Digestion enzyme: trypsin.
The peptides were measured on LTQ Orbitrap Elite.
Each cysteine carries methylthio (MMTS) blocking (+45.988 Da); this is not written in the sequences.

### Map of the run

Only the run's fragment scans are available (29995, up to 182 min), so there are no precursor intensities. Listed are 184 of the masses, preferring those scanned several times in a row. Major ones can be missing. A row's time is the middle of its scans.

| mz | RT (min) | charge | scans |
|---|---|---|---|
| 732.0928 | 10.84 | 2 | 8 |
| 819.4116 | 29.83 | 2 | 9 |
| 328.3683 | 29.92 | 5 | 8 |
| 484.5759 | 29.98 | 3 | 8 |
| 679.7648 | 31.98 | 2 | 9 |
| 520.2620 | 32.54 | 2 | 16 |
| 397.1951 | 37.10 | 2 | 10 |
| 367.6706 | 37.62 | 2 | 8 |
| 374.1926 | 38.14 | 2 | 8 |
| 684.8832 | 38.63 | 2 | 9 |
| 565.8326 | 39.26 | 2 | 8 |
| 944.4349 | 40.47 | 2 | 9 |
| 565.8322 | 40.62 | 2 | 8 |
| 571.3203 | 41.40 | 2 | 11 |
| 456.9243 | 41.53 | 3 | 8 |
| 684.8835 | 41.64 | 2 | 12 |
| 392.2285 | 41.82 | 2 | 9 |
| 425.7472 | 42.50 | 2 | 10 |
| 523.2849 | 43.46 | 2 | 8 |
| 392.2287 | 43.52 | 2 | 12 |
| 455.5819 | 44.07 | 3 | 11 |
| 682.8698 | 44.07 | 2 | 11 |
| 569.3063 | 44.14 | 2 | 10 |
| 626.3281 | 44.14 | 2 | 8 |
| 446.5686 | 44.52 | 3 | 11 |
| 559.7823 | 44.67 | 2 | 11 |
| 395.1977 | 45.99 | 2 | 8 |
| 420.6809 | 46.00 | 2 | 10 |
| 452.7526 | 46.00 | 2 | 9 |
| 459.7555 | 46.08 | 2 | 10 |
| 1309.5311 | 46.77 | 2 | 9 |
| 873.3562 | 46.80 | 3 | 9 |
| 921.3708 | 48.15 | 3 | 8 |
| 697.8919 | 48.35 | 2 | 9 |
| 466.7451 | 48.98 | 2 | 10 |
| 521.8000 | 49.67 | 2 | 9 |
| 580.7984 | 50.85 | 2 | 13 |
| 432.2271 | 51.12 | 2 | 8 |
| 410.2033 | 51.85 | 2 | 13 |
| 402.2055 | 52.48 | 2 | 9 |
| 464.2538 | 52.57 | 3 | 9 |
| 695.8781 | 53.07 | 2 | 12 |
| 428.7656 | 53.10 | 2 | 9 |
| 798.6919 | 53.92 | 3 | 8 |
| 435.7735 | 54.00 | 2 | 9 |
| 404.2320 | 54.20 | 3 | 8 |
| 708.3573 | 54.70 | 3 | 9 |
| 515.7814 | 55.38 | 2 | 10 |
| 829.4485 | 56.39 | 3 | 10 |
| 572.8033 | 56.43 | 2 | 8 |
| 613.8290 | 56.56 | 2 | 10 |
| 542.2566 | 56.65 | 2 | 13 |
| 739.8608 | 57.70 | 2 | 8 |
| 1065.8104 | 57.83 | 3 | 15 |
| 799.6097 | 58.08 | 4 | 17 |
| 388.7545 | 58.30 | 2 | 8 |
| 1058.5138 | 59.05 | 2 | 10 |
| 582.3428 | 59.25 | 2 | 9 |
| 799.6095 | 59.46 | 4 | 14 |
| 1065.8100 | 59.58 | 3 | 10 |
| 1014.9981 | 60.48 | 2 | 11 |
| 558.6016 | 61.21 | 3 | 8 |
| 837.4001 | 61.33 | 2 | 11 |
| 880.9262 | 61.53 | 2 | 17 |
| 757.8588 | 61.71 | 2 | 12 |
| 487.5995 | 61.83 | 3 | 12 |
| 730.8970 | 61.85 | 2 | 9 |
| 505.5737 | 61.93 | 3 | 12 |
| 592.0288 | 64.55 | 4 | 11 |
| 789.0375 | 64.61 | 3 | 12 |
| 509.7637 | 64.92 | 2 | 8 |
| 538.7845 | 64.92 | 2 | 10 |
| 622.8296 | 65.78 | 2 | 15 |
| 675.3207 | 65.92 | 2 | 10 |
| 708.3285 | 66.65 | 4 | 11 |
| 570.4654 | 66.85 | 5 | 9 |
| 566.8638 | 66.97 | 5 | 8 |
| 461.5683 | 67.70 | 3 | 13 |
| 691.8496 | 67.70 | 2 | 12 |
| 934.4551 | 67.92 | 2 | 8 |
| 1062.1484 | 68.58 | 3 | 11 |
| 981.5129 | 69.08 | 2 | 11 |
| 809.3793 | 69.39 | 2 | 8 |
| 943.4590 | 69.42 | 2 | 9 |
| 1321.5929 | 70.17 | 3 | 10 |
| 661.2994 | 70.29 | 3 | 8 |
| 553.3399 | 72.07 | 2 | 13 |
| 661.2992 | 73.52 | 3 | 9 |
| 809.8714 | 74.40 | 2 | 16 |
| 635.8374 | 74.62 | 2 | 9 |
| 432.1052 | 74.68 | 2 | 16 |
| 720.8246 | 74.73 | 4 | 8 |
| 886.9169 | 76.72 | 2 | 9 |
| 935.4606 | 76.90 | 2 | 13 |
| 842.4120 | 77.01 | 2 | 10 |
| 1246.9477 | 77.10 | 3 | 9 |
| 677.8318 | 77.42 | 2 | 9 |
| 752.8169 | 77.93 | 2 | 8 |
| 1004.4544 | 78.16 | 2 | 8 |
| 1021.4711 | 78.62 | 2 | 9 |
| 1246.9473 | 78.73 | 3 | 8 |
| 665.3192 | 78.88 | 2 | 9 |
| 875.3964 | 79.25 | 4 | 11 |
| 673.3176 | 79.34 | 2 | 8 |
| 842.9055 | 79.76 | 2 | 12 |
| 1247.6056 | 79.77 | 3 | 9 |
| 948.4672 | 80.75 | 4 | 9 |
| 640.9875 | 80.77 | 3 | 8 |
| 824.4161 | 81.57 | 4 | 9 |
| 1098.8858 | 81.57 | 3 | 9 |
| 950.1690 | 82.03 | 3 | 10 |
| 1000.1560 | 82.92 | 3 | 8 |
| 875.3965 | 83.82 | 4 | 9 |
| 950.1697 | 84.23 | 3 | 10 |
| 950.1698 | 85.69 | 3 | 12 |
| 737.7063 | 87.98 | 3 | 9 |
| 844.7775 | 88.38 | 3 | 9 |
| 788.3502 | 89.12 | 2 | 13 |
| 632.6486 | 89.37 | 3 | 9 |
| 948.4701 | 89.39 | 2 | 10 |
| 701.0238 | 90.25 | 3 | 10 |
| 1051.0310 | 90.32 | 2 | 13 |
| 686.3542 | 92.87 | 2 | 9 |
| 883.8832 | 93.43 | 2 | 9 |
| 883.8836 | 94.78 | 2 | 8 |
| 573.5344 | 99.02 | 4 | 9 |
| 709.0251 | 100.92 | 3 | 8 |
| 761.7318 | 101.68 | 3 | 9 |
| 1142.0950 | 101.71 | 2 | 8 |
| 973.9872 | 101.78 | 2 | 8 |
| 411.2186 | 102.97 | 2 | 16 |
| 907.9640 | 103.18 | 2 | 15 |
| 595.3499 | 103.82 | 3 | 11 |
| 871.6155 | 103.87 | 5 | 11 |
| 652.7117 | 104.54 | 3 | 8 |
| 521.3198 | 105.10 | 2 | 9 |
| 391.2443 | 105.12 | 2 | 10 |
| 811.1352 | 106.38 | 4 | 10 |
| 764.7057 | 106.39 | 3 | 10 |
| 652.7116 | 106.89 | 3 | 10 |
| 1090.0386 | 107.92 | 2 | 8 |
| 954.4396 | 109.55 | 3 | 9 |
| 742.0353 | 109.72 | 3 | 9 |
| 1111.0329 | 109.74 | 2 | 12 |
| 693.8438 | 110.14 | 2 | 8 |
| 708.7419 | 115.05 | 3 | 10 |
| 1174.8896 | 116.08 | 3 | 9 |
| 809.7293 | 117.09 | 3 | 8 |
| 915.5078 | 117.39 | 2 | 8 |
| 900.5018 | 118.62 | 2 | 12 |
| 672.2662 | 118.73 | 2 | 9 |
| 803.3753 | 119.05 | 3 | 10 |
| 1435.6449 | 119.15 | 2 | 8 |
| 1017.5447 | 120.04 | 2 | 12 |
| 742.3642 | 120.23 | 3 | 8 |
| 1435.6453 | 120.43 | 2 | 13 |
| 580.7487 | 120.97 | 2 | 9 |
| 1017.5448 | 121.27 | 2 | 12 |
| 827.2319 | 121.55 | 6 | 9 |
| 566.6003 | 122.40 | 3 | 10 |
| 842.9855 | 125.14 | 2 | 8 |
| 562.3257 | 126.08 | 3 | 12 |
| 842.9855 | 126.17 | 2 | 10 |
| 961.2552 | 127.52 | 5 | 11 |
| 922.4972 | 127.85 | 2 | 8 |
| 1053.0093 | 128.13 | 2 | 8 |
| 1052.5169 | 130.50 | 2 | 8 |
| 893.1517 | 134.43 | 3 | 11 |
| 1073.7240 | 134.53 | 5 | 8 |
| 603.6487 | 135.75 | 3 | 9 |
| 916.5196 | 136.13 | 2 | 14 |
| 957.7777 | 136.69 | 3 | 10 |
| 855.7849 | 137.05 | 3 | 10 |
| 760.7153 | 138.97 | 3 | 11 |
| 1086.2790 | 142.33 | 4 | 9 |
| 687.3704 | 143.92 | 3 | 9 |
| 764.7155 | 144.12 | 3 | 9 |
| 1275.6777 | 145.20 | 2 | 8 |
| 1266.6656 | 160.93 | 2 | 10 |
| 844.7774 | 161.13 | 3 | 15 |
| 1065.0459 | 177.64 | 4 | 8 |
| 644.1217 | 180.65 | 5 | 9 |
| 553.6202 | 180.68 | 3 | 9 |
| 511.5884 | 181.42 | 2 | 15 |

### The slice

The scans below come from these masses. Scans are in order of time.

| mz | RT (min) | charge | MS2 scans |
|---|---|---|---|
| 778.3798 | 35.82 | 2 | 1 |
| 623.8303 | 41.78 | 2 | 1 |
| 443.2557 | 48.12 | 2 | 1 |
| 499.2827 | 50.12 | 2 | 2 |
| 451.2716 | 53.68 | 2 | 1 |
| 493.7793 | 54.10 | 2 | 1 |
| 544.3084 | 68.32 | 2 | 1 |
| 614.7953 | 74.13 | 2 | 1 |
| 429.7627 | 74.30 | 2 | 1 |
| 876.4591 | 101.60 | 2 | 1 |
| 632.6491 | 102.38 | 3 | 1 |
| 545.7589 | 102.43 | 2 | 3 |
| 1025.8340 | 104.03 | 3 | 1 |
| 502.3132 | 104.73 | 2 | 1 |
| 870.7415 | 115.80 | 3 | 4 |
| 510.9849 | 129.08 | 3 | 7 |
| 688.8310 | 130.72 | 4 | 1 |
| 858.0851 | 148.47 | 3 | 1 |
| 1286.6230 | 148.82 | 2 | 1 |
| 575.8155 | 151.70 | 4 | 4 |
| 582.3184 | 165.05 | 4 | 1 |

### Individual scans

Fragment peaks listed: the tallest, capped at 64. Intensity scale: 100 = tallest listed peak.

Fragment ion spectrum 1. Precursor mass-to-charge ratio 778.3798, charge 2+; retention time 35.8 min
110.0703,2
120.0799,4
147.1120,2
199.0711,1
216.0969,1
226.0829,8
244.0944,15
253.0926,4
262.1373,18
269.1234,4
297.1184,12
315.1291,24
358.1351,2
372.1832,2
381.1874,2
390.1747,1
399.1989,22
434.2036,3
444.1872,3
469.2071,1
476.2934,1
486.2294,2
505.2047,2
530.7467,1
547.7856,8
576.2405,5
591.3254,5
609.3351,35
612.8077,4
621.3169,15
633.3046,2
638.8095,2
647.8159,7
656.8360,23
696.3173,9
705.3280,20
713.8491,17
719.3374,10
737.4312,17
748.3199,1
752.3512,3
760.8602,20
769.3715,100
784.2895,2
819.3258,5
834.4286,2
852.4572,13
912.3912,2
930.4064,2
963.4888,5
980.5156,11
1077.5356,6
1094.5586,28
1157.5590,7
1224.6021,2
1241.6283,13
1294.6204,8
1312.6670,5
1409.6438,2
Match: ENAFNQDKPIHDK (secure, 99%)
Peak identities: 769.3715 = parent-H2O²⁺ | 609.3351 = y5 | 1094.5586 = y9 | 315.1291 = b3 | 656.8360 = y11²⁺ | 399.1989 = y3 | 705.3280 = b12²⁺ | 262.1373 = y2 | 737.4312 = y6 | 621.3169 = y10²⁺ | 244.0944 = b2 | 1241.6283 = y10 | 852.4572 = y7 | 297.1184 = b3-H2O | 980.5156 = y8 | 696.3173 = b12-H2O²⁺ | 547.7856 = y9²⁺ | 1294.6204 = b11 | 226.0829 = b2-H2O | 1157.5590 = b10 | 647.8159 = b11²⁺ | 1077.5356 = y9-NH3 | 1312.6670 = y11 | 591.3254 = y5-H2O | 819.3258 = b7 | 576.2405 = b5 | 963.4888 = y8-NH3 | 120.0799 = Imm-F | 253.0926 = int. HD | 612.8077 = y10-NH3²⁺ | 444.1872 = b4-H2O | 147.1120 = y1 | 358.1351 = int. NQD | 1224.6021 = y10-NH3 | 505.2047 = int. FNQD | 381.1874 = y3-H2O | 110.0703 = Imm-H | 638.8095 = b11-H2O²⁺ | 1409.6438 = b12 | 486.2294 = int. NQDK | 216.0969 = a2 | 390.1747 = int. FNQ

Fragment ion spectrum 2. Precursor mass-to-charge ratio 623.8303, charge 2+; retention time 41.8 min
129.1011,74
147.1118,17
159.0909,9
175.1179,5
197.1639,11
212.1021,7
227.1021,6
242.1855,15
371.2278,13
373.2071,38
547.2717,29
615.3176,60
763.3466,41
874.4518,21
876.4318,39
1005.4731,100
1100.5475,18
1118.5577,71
Match: KLEITDSSPEK (secure, 99%)
Peak identities: 1005.4731 = y9 | 129.1011 = y1-H2O | 1118.5577 = y10 | 615.3176 = parent-NH3²⁺ | 763.3466 = y7 | 876.4318 = y8 | 373.2071 = y3 | 547.2717 = y5 | 874.4518 = b8 | 1100.5475 = b10 | 147.1118 = y1 | 242.1855 = b2 | 371.2278 = b3 | 227.1021 = int. PE

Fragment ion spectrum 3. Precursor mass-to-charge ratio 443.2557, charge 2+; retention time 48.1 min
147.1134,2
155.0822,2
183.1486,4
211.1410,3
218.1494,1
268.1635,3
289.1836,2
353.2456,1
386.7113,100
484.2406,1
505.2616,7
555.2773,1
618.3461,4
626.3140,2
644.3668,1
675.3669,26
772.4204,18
Match: LPGISEAAK (secure, 99%)
Peak identities: 386.7113 = y8²⁺ | 675.3669 = y7 | 772.4204 = y8 | 505.2616 = y5 | 183.1486 = a2 | 618.3461 = y6 | 211.1410 = b2 | 268.1635 = b3 | 155.0822 = int. PG | 147.1134 = y1 | 289.1836 = y3 | 555.2773 = int. PGISEA | 218.1494 = y2 | 484.2406 = int. PGISE

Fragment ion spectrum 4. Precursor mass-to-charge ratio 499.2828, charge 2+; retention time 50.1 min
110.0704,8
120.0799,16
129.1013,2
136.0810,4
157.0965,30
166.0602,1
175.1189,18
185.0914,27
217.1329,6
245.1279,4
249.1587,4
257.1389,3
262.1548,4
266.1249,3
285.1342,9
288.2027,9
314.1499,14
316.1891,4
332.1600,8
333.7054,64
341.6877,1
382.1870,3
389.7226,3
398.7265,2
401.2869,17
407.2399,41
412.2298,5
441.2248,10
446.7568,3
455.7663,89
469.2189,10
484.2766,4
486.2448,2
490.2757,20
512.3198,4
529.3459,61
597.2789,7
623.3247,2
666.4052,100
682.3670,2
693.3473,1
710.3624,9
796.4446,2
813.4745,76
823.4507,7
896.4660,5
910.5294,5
Match: SPFHQLIR (secure, 99%)
Peak identities: 666.4052 = y5 | 455.7663 = y7²⁺ | 813.4745 = y6 | 333.7054 = y5²⁺ | 529.3459 = y4 | 407.2399 = y6²⁺ | 157.0965 = a2 | 185.0914 = b2 | 490.2757 = parent-H2O²⁺ | 175.1189 = y1 | 401.2869 = y3 | 120.0799 = Imm-F | 314.1499 = b3-H2O | 441.2248 = a4 | 469.2189 = b4 | 288.2027 = y2 | 710.3624 = b6 | 285.1342 = int. FH | 332.1600 = b3 | 110.0704 = Imm-H | 823.4507 = b7 | 597.2789 = b5 | 217.1329 = int. PF-CO | 412.2298 = b7²⁺ | 910.5294 = y7 | 512.3198 = y4-NH3 | 245.1279 = int. PF | 257.1389 = int. FH-CO | 382.1870 = int. PFH | 266.1249 = int. HQ | 398.7265 = y6-NH3²⁺ | 796.4446 = y6-NH3 | 682.3670 = a6

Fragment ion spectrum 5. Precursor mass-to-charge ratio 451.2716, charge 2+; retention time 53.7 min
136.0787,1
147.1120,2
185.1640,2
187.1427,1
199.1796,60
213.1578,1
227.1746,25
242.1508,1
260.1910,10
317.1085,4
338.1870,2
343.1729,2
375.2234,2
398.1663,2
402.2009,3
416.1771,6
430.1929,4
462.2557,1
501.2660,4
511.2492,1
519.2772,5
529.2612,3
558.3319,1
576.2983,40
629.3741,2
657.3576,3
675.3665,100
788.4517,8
Match: LIVGGSDLK (secure, 99%)
Peak identities: 675.3665 = y7 | 199.1796 = a2 | 576.2983 = y6 | 227.1746 = b2 | 788.4517 = y8 | 519.2772 = y5 | 501.2660 = y5-H2O | 317.1085 = int. GGSD | 657.3576 = y7-H2O | 338.1870 = y7²⁺ | 185.1640 = int. IV-CO | 147.1120 = y1 | 375.2234 = y3 | 462.2557 = y4 | 213.1578 = int. IV

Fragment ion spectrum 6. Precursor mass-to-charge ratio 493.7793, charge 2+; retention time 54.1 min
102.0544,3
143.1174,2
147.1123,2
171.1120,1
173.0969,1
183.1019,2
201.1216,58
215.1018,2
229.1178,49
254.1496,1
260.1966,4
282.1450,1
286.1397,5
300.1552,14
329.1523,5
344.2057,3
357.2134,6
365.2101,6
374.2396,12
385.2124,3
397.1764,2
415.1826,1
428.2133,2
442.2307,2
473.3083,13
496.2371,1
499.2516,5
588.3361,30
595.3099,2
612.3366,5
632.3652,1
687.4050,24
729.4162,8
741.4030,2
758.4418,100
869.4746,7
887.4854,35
Match: VEAVDVNLK (secure, 99%)
Peak identities: 758.4418 = y7 | 201.1216 = a2 | 229.1178 = b2 | 887.4854 = y8 | 588.3361 = y5 | 687.4050 = y6 | 300.1552 = b3 | 473.3083 = y4 | 374.2396 = y3 | 869.4746 = y8-H2O | 357.2134 = y3-NH3 | 286.1397 = int. AVD | 260.1966 = y2 | 102.0544 = Imm-E | 344.2057 = y6²⁺ | 442.2307 = int. DVNL | 143.1174 = int. AV-CO | 147.1123 = y1 | 215.1018 = int. VD | 428.2133 = int. VDVN | 595.3099 = b6-H2O | 496.2371 = b5-H2O | 415.1826 = int. EAVD | 171.1120 = int. AV | 282.1450 = b3-H2O

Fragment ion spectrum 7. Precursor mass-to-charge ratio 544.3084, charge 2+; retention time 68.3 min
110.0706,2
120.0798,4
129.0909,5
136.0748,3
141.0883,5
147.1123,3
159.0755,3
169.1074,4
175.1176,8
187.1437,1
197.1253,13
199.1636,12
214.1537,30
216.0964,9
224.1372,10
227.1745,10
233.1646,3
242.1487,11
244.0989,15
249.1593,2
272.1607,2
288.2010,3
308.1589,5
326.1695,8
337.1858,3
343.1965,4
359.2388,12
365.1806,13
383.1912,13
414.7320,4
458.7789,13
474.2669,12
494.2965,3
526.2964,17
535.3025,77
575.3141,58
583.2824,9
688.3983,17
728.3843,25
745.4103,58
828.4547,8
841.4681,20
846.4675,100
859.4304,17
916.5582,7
Match: QLTGLTDAIR (secure, 99%)
Peak identities: 846.4675 = y8 | 535.3025 = parent-H2O²⁺ | 575.3141 = y5 | 745.4103 = y7 | 214.1537 = a2 | 728.3843 = y7-NH3 | 688.3983 = y6 | 383.1912 = b4-NH3 | 474.2669 = y4 | 359.2388 = y3 | 242.1487 = b2 | 224.1372 = b2-H2O | 175.1176 = y1 | 828.4547 = y8-H2O | 326.1695 = b3-NH3 | 414.7320 = y8-H2O²⁺ | 343.1965 = b3 | 288.2010 = y2 | 159.0755 = int. TG | 272.1607 = int. LTG

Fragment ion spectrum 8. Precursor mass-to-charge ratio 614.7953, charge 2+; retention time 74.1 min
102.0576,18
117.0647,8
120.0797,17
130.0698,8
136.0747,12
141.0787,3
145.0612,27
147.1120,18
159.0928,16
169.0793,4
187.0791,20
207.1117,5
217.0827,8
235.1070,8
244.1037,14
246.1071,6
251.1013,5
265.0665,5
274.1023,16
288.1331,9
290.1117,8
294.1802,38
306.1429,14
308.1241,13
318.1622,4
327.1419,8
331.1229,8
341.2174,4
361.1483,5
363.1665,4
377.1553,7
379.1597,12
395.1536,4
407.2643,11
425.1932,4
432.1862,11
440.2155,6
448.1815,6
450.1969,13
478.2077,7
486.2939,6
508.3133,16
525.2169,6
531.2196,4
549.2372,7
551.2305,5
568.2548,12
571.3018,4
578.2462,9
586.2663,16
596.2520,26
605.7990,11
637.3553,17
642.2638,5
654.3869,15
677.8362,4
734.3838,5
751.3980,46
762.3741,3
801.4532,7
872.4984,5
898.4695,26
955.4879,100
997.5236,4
Match: SGEGFNETIFK (secure, 99%)
Peak identities: 955.4879 = y8 | 751.3980 = y6 | 294.1802 = y2 | 145.0612 = b2 | 898.4695 = y7 | 147.1120 = y1 | 637.3553 = y5 | 120.0797 = Imm-F | 274.1023 = b3 | 508.3133 = y4 | 407.2643 = y3 | 605.7990 = parent-H2O²⁺ | 331.1229 = b4 | 117.0647 = a2 | 246.1071 = a3 | 448.1815 = int. EGFN | 734.3838 = y6-NH3

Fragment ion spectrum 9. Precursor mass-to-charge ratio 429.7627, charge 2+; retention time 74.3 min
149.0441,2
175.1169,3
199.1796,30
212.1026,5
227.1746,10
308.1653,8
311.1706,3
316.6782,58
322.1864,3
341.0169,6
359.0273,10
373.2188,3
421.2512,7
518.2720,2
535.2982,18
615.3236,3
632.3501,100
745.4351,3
Match: ILPNVFR (secure, 99%)
Peak identities: 632.3501 = y5 | 316.6782 = y5²⁺ | 199.1796 = a2 | 535.2982 = y4 | 227.1746 = b2 | 308.1653 = y5-NH3²⁺ | 421.2512 = y3 | 212.1026 = int. PN | 615.3236 = y5-NH3 | 745.4351 = y6 | 322.1864 = y2 | 311.1706 = int. PNV | 175.1169 = y1 | 373.2188 = y6²⁺ | 518.2720 = y4-NH3

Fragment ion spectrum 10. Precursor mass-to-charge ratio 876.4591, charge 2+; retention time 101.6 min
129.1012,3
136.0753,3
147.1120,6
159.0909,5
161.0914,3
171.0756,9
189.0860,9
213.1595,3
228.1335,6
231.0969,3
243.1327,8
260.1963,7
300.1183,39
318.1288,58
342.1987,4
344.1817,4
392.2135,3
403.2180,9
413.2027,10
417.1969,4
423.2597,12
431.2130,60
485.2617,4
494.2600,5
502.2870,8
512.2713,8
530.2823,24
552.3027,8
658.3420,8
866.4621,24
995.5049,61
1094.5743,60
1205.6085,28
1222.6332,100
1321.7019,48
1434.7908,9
Match: STELVQVESNLEYLK (secure, 99%)
Peak identities: 1222.6332 = y10 | 995.5049 = y8 | 431.2130 = b4 | 1094.5743 = y9 | 318.1288 = b3 | 1321.7019 = y11 | 300.1183 = b3-H2O | 1205.6085 = y10-NH3 | 866.4621 = y7 | 530.2823 = b5 | 423.2597 = y3 | 413.2027 = b4-H2O | 189.0860 = b2 | 1434.7908 = y12 | 403.2180 = a4 | 171.0756 = b2-H2O | 552.3027 = y4 | 512.2713 = b5-H2O | 502.2870 = a5 | 243.1327 = int. EL | 658.3420 = b6 | 260.1963 = y2 | 228.1335 = int. VQ | 147.1120 = y1 | 344.1817 = int. TEL | 161.0914 = a2 | 136.0753 = Imm-Y | 231.0969 = int. TE | 129.1012 = y1-H2O | 213.1595 = int. LV

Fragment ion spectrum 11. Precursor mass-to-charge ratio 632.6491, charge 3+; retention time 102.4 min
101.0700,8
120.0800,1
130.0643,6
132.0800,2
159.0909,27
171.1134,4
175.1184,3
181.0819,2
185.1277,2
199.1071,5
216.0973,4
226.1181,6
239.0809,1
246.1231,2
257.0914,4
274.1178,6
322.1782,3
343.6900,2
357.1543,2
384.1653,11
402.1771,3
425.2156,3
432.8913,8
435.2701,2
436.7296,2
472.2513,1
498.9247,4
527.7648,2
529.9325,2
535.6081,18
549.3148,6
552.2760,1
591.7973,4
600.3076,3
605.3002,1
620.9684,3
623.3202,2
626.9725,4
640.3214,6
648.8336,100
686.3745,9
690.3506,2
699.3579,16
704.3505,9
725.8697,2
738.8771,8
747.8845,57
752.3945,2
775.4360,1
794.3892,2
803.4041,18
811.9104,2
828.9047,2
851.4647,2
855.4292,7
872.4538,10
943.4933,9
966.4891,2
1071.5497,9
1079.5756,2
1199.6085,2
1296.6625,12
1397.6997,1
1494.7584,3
Match: WSQPTPQQAWHNLFR (secure, 99%)
Peak identities: 648.8336 = y10²⁺ | 747.8845 = y12²⁺ | 159.0909 = Imm-W | 803.4041 = y13-NH3²⁺ | 699.3579 = y11²⁺ | 1296.6625 = y10 | 384.1653 = b3-H2O | 872.4538 = y6 | 686.3745 = y5 | 943.4933 = y7 | 1071.5497 = y8 | 738.8771 = y12-H2O²⁺ | 101.0700 = Imm-Q | 855.4292 = y14²⁺ | 549.3148 = y4 | 640.3214 = y10-NH3²⁺ | 226.1181 = int. QP | 274.1178 = b2 | 199.1071 = int. PT | 591.7973 = y9-NH3²⁺ | 498.9247 = y12³⁺ | 216.0973 = int. SQ | 626.9725 = parent-NH3³⁺ | 171.1134 = int. PT-CO | 600.3076 = y9²⁺ | 175.1184 = y1 | 402.1771 = b3 | 425.2156 = int. PQQA | 1494.7584 = y12 | 246.1231 = a2 | 527.7648 = y8-NH3²⁺ | 1199.6085 = y9 | 690.3506 = y11-H2O²⁺ | 343.6900 = y5²⁺ | 811.9104 = y13²⁺ | 435.2701 = y3 | 436.7296 = y6²⁺ | 472.2513 = y7²⁺ | 120.0800 = Imm-F | 1397.6997 = y11 | 552.2760 = int. PTPQQ

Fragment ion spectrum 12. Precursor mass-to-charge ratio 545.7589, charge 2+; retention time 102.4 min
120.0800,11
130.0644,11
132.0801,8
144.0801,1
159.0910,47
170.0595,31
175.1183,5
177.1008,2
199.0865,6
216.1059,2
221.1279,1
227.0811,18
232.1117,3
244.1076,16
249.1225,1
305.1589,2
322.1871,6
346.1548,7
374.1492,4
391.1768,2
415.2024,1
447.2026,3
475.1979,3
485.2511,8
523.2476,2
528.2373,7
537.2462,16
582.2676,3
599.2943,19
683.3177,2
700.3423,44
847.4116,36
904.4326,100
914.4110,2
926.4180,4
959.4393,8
Match: WGFTNYFR (secure, 99%)
Peak identities: 904.4326 = y7 | 159.0910 = Imm-W | 700.3423 = y5 | 847.4116 = y6 | 599.2943 = y4 | 537.2462 = parent-NH3²⁺ | 244.1076 = b2 | 120.0800 = Imm-F | 485.2511 = y3 | 322.1871 = y2 | 175.1183 = y1 | 582.2676 = y4-NH3 | 683.3177 = y5-NH3 | 391.1768 = b3 | 305.1589 = y2-NH3 | 415.2024 = y6-H2O²⁺ | 249.1225 = int. FT | 221.1279 = int. FT-CO

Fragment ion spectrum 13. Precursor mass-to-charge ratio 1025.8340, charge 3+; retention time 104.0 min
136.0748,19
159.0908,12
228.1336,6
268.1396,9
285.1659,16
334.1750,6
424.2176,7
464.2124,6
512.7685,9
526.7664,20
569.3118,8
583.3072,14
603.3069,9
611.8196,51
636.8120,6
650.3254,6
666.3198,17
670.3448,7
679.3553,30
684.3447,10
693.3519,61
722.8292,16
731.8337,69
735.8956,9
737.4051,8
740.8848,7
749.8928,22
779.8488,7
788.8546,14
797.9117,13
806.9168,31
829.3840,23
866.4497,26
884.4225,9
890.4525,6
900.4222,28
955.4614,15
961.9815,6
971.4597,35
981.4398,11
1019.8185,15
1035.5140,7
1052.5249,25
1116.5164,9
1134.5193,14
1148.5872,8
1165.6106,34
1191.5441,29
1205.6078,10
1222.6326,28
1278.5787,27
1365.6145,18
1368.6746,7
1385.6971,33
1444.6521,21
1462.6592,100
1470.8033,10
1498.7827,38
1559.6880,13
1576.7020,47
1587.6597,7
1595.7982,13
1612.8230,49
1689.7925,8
Match: QRPGQGLEWIGMTHPNSGSTNYNQKFK (uncertain, 55%); or QRPGQGLEWIGMIHPNSGSSNYNEKFK at M+1 (outside chance, 5%)
Peak identities for the first candidate: 611.8196 = b11²⁺ | 1165.6106 = b10 | 1222.6326 = b11 | 866.4497 = b8 | 1052.5249 = b9 | 526.7664 = b9²⁺ | 136.0748 = Imm-Y | 285.1659 = b2 | 583.3072 = b10²⁺ | 159.0908 = Imm-W | 1205.6078 = b11-NH3 | 1116.5164 = b21-NH3²⁺ | 603.3069 = b11-NH3²⁺ | 512.7685 = y8-H2O²⁺ | 268.1396 = b2-NH3 | 1148.5872 = b10-NH3 | 737.4051 = b7

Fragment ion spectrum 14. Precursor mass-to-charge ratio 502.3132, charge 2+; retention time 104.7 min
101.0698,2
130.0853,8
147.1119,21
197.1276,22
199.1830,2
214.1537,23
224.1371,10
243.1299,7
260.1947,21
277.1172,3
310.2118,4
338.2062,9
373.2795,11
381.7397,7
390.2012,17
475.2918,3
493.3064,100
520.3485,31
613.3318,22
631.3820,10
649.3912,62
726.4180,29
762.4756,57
Match: QLIEFLIK (secure, 99%)
Peak identities: 493.3064 = parent-H2O²⁺ | 649.3912 = y5 | 762.4756 = y6 | 520.3485 = y4 | 726.4180 = b6-H2O | 214.1537 = a2 | 613.3318 = b5-H2O | 147.1119 = y1 | 260.1947 = y2 | 390.2012 = int. IEF | 373.2795 = y3 | 631.3820 = y5-H2O | 224.1371 = b2-H2O | 338.2062 = b3-NH3 | 130.0853 = y1-NH3 | 381.7397 = y6²⁺ | 277.1172 = int. EF | 101.0698 = a1

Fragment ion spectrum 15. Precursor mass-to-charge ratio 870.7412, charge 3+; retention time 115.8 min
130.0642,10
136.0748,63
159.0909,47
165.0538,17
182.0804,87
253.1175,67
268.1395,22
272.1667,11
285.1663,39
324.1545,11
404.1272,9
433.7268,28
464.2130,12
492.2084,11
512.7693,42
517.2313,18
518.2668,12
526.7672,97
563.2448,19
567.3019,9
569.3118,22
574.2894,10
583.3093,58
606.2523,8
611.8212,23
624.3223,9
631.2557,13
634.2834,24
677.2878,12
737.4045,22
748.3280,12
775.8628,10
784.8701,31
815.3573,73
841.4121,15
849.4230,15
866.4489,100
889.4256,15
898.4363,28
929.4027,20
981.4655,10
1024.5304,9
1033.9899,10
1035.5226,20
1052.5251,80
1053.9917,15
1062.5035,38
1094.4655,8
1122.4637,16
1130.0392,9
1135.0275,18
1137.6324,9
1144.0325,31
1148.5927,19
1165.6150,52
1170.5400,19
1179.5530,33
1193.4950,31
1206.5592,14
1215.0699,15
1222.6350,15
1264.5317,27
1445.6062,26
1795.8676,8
Match: TVATLWDGHAAVWHGYEVHGM[Oxidation]EK (uncertain, 55%)
Peak identities: 526.7672 = b10²⁺ | 1052.5251 = b10 | 136.0748 = Imm-Y | 159.0909 = Imm-W | 611.8212 = b12²⁺ | 1222.6350 = b12 | 849.4230 = parent-CH4SO³⁺ | 272.1667 = b3 | 1024.5304 = a10

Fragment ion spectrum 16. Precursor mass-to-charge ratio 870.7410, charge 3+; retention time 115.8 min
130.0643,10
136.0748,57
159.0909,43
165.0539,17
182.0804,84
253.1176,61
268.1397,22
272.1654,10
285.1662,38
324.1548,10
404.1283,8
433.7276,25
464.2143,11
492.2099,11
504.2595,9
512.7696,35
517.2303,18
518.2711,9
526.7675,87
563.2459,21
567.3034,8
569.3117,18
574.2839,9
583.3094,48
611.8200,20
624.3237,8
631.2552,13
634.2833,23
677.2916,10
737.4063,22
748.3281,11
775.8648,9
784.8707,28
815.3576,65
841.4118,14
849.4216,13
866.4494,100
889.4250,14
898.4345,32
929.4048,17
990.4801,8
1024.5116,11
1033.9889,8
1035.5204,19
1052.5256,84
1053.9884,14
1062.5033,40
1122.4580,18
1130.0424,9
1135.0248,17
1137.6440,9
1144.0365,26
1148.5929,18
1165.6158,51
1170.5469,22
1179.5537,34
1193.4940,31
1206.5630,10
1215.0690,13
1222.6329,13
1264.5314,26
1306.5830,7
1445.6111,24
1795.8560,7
Match: TVATLWDGHAAVWHGYEVHGM[Oxidation]EK (uncertain, 55%)
Peak identities: 526.7675 = b10²⁺ | 1052.5256 = b10 | 136.0748 = Imm-Y | 159.0909 = Imm-W | 611.8200 = b12²⁺ | 849.4216 = parent-CH4SO³⁺ | 1222.6329 = b12 | 272.1654 = b3

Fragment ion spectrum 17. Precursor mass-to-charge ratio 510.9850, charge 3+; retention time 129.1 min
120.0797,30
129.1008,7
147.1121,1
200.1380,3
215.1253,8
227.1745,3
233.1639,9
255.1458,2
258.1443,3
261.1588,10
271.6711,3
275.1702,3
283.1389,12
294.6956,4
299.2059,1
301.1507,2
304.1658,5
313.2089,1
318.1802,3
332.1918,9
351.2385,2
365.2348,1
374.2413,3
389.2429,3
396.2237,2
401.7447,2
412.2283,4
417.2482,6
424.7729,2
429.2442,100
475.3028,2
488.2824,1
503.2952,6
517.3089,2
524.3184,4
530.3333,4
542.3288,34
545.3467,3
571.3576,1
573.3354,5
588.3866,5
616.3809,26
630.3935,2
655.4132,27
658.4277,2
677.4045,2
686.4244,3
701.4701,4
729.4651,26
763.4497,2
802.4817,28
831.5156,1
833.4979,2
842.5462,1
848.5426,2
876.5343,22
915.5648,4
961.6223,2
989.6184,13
Match: AKVGFLLFLLPGQK (secure, 99%)
Peak identities: 429.2442 = y4 | 542.3288 = y5 | 120.0797 = Imm-F | 802.4817 = y7 | 655.4132 = y6 | 729.4651 = b7 | 616.3809 = b6 | 876.5343 = b8 | 989.6184 = b9 | 283.1389 = int. PGQ | 261.1588 = int. FL | 233.1639 = int. FL-CO | 332.1918 = y3 | 215.1253 = y4²⁺ | 129.1008 = y1-H2O | 503.2952 = b5 | 417.2482 = int. VGFL | 304.1658 = int. VGF | 588.3866 = a6 | 701.4701 = a7 | 915.5648 = y8 | 374.2413 = int. FLL | 275.1702 = y2 | 258.1443 = y2-NH3 | 318.1802 = int. GFL | 200.1380 = b2 | 271.6711 = y5²⁺ | 227.1745 = int. LL | 848.5426 = a8 | 396.2237 = int. LPGQ | 961.6223 = a9 | 475.3028 = a5 | 401.7447 = y7²⁺ | 365.2348 = b7²⁺ | 299.2059 = b3 | 147.1121 = y1

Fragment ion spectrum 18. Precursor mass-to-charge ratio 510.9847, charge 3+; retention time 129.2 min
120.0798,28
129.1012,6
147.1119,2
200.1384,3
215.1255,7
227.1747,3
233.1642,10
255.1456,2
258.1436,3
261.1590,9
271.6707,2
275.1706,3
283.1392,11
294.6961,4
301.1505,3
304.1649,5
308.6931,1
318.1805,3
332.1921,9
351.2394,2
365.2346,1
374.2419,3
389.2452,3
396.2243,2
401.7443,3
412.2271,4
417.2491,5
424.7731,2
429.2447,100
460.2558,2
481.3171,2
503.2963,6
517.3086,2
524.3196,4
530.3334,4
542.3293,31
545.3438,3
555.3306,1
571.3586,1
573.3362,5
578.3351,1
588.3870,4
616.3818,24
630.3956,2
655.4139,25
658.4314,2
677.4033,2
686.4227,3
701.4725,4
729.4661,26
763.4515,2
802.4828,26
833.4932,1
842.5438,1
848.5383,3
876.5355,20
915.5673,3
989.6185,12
The same precursor as scan 17 and at about the same time. Shared peaks include scan 17's y4, y4²⁺, y5, y5²⁺, y6, y7, y7²⁺ and y8.
Match: AKVGFLLFLLPGQK (secure, 99%)
Peak identities: 429.2447 = y4 | 542.3293 = y5 | 120.0798 = Imm-F | 729.4661 = b7 | 802.4828 = y7 | 655.4139 = y6 | 616.3818 = b6 | 876.5355 = b8 | 989.6185 = b9 | 283.1392 = int. PGQ | 233.1642 = int. FL-CO | 332.1921 = y3 | 261.1590 = int. FL | 215.1255 = y4²⁺ | 129.1012 = y1-H2O | 503.2963 = b5 | 417.2491 = int. VGFL | 304.1649 = int. VGF | 588.3870 = a6 | 701.4725 = a7 | 374.2419 = int. FLL | 915.5673 = y8 | 318.1805 = int. GFL | 275.1706 = y2 | 258.1436 = y2-NH3 | 401.7443 = y7²⁺ | 200.1384 = b2 | 227.1747 = int. LL | 848.5383 = a8 | 271.6707 = y5²⁺ | 396.2243 = int. LPGQ | 147.1119 = y1 | 308.6931 = b6²⁺ | 365.2346 = b7²⁺

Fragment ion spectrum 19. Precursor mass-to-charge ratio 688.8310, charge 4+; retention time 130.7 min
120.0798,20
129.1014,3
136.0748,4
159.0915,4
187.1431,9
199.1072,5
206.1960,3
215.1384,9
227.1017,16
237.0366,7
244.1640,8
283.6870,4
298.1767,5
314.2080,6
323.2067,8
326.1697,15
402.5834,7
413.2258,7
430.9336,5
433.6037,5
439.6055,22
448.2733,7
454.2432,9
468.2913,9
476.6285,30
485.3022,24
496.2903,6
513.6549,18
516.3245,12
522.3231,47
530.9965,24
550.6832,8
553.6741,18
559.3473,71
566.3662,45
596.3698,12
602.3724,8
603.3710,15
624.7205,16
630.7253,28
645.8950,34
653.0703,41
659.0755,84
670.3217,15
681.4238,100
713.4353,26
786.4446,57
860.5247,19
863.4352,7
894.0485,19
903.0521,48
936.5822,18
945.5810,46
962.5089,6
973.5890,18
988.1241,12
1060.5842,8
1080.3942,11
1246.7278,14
Match: unknown

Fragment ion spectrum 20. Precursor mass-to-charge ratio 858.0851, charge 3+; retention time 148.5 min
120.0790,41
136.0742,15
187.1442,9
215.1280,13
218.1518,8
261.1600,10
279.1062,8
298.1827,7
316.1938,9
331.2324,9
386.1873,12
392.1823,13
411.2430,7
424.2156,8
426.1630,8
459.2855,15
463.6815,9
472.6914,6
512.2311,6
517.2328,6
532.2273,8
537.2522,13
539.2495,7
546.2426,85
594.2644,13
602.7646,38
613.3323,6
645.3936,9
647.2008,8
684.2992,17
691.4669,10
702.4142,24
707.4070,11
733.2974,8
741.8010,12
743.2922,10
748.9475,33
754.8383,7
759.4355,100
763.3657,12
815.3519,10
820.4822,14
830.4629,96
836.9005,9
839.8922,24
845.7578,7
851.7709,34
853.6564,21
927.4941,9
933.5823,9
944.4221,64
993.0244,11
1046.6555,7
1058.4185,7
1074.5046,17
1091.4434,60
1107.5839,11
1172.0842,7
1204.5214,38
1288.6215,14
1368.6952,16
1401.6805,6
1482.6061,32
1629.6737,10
Match: [Acetyl]-AHSSSSGSSNFLYDFLAGGVSGALAK (secure, 99%)
Peak identities: 759.4355 = y9 | 830.4629 = y10 | 1091.4434 = b11 | 120.0790 = Imm-F | 602.7646 = b12²⁺ | 1204.5214 = b12 | 1482.6061 = b14 | 702.4142 = y8 | 684.2992 = b13²⁺ | 1368.6952 = y14 | 136.0742 = Imm-Y | 459.2855 = y5 | 392.1823 = int. LYD | 741.8010 = b14²⁺ | 1629.6737 = b15 | 815.3519 = b15²⁺ | 743.2922 = b8 | 261.1600 = int. FL | 645.3936 = y7 | 463.6815 = b10-H2O²⁺ | 331.2324 = y3 | 733.2974 = b14-NH3²⁺ | 218.1518 = y2 | 426.1630 = int. YDF | 539.2495 = int. FLYD | 472.6914 = b10²⁺

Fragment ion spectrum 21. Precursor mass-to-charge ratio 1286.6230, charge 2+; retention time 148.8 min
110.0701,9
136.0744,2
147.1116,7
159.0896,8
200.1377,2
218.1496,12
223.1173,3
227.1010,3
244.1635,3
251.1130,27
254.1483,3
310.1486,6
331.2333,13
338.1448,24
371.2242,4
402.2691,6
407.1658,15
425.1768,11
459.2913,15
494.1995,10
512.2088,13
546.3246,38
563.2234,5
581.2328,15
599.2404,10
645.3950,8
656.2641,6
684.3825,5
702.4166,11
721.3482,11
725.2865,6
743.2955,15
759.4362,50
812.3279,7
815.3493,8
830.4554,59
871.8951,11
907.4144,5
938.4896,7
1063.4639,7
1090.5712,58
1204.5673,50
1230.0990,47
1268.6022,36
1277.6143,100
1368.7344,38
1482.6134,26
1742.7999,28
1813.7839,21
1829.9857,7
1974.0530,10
The same neutral mass as scan 20, in a different charge state and at about the same time. The peaks in common include that scan's b14, b15²⁺, y2, y3, y5, y7, y8 and y9.
Match: [Acetyl]-AHSSSSGSSNFLYDFLAGGVSGALAK (secure, 99%)
Peak identities: 1277.6143 = parent-H2O²⁺ | 759.4362 = y9 | 1204.5673 = b25-H2O²⁺ | 1230.0990 = y25²⁺ | 1368.7344 = y14 | 546.3246 = y6 | 251.1130 = b2 | 1482.6134 = b14 | 338.1448 = b3 | 1813.7839 = b17 | 407.1658 = b4-H2O | 743.2955 = b8 | 581.2328 = b6-H2O | 459.2913 = y5 | 331.2333 = y3 | 512.2088 = b5 | 218.1496 = y2 | 425.1768 = b4 | 702.4166 = y8 | 871.8951 = b16²⁺ | 494.1995 = b5-H2O | 599.2404 = b6 | 110.0701 = Imm-H | 645.3950 = y7 | 815.3493 = b15²⁺ | 812.3279 = b9-H2O | 147.1116 = y1 | 402.2691 = y4 | 656.2641 = b7 | 310.1486 = a3 | 725.2865 = b8-H2O | 907.4144 = b17²⁺ | 223.1173 = a2 | 200.1377 = y2-H2O | 136.0744 = Imm-Y

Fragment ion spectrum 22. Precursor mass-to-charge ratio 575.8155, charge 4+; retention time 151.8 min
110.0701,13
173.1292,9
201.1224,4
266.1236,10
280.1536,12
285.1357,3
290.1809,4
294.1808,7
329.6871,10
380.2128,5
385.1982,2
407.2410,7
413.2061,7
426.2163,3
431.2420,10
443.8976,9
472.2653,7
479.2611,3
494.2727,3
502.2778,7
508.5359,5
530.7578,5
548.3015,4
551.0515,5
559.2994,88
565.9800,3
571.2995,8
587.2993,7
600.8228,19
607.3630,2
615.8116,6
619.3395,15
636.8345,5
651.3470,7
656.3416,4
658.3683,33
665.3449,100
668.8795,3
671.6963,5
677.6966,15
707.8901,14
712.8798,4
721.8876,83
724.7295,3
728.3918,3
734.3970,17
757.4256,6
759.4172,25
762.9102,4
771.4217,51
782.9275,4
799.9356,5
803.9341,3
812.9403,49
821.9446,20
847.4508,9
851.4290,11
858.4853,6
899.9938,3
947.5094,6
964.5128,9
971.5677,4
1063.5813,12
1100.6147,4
Match: VGIHSIEDLVHEIVTVGAHFK (secure, 99%)
Peak identities: 665.3449 = b12²⁺ | 559.2994 = y5 | 721.8876 = b13²⁺ | 771.4217 = b14²⁺ | 812.9403 = b15-H2O²⁺ | 658.3683 = y6 | 759.4172 = y7 | 821.9446 = b15²⁺ | 600.8228 = b11²⁺ | 734.3970 = y20³⁺ | 619.3395 = y11²⁺ | 677.6966 = y18³⁺ | 110.0701 = Imm-H | 1063.5813 = b10 | 280.1536 = y5²⁺ | 851.4290 = b8 | 266.1236 = int. GAH | 329.6871 = y6²⁺ | 431.2420 = y3 | 443.8976 = b12³⁺ | 964.5128 = b9 | 847.4508 = y15²⁺ | 173.1292 = int. SI-CO | 502.2778 = y4 | 294.1808 = y2 | 407.2410 = b4 | 858.4853 = y8 | 947.5094 = y17²⁺ | 380.2128 = y7²⁺ | 551.0515 = y20⁴⁺ | 712.8798 = b13-H2O²⁺ | 782.9275 = y14²⁺ | 971.5677 = y9 | 548.3015 = b15³⁺ | 1100.6147 = y10 | 201.1224 = int. SI | 656.3416 = b12-H2O²⁺ | 479.2611 = int. LVHE | 494.2727 = b5 | 426.2163 = b8²⁺ | 668.8795 = y12²⁺ | 899.9938 = b17²⁺ | 285.1357 = int. HF | 607.3630 = b6

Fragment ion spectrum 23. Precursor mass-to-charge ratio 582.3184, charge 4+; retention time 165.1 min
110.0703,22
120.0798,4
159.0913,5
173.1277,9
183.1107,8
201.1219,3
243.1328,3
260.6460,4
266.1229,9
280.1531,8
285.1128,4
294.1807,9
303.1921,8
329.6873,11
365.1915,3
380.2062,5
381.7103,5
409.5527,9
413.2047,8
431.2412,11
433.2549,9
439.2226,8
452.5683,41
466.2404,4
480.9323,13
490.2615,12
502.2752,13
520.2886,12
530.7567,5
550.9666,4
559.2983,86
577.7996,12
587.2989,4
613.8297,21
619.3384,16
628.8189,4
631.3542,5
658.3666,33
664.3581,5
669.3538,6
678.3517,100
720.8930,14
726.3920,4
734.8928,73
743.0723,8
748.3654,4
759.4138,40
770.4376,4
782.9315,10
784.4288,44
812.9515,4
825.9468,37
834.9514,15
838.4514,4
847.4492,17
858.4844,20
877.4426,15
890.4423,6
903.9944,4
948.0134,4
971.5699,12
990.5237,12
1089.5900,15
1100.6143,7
Against scan 22, this peptide measures about 26.01 Da heavier. The peaks in common include that scan's y7, y7²⁺, y8, y9, y10, y11²⁺, y14²⁺ and y15²⁺. Shifted by that mass, divided by the ion's charge: scan 22's b4 to 433.2549, b5 to 520.2886, b8 to 877.4426, b8²⁺ to 439.2226, b9 to 990.5237.
Match: [Delta:H(2)C(2)]-VGIHSIEDLVHEIVTVGAHFK (favoured, 80%)
Peak identities: 678.3517 = b12²⁺ | 559.2983 = y5 | 734.8928 = b13²⁺ | 784.4288 = b14²⁺ | 452.5683 = b12³⁺ | 759.4138 = y7 | 825.9468 = b15-H2O²⁺ | 658.3666 = y6 | 110.0703 = Imm-H | 613.8297 = b11²⁺ | 858.4844 = y8 | 847.4492 = y15²⁺ | 619.3384 = y11²⁺ | 1089.5900 = b10 | 877.4426 = b8 | 834.9514 = b15²⁺ | 502.2752 = y4 | 490.2615 = b13³⁺ | 971.5699 = y9 | 990.5237 = b9 | 520.2886 = b5 | 329.6873 = y6²⁺ | 431.2412 = y3 | 782.9315 = y14²⁺ | 173.1277 = int. SI-CO | 433.2549 = b4 | 409.5527 = b11³⁺ | 294.1807 = y2 | 266.1229 = int. GAH | 280.1531 = y5²⁺ | 439.2226 = b8²⁺ | 183.1107 = b2 | 1100.6143 = y10 | 669.3538 = b12-H2O²⁺ | 381.7103 = b7²⁺ | 380.2062 = y7²⁺ | 903.9944 = y16²⁺ | 120.0798 = Imm-F | 838.4514 = y15-H2O²⁺ | 260.6460 = b5²⁺ | 201.1219 = int. SI | 365.1915 = int. VGAH | 243.1328 = y4-NH3²⁺

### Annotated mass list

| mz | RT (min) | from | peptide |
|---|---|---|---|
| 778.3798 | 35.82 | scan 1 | ENAFNQDKPIHDK |
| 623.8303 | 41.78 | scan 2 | KLEITDSSPEK |
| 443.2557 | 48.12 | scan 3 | LPGISEAAK |
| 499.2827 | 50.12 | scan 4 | SPFHQLIR |
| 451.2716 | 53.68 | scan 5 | LIVGGSDLK |
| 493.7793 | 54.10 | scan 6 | VEAVDVNLK |
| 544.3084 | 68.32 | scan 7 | QLTGLTDAIR |
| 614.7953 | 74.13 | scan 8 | SGEGFNETIFK |
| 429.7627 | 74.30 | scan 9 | ILPNVFR |
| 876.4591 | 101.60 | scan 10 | STELVQVESNLEYLK |
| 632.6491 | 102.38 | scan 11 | WSQPTPQQAWHNLFR |
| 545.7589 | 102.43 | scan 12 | WGFTNYFR |
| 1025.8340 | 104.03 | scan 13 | QRPGQGLEWIGMTHPNSGSTNYNQKFK (uncertain) |
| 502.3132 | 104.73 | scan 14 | QLIEFLIK |
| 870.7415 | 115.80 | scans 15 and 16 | TVATLWDGHAAVWHGYEVHGM[Oxidation]EK (uncertain) |
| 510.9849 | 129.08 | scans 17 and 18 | AKVGFLLFLLPGQK |
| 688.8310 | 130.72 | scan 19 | unknown |
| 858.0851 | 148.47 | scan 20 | [Acetyl]-AHSSSSGSSNFLYDFLAGGVSGALAK |
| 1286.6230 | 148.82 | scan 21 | [Acetyl]-AHSSSSGSSNFLYDFLAGGVSGALAK |
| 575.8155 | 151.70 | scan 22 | VGIHSIEDLVHEIVTVGAHFK |
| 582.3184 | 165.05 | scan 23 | [Delta:H(2)C(2)]-VGIHSIEDLVHEIVTVGAHFK (uncertain) |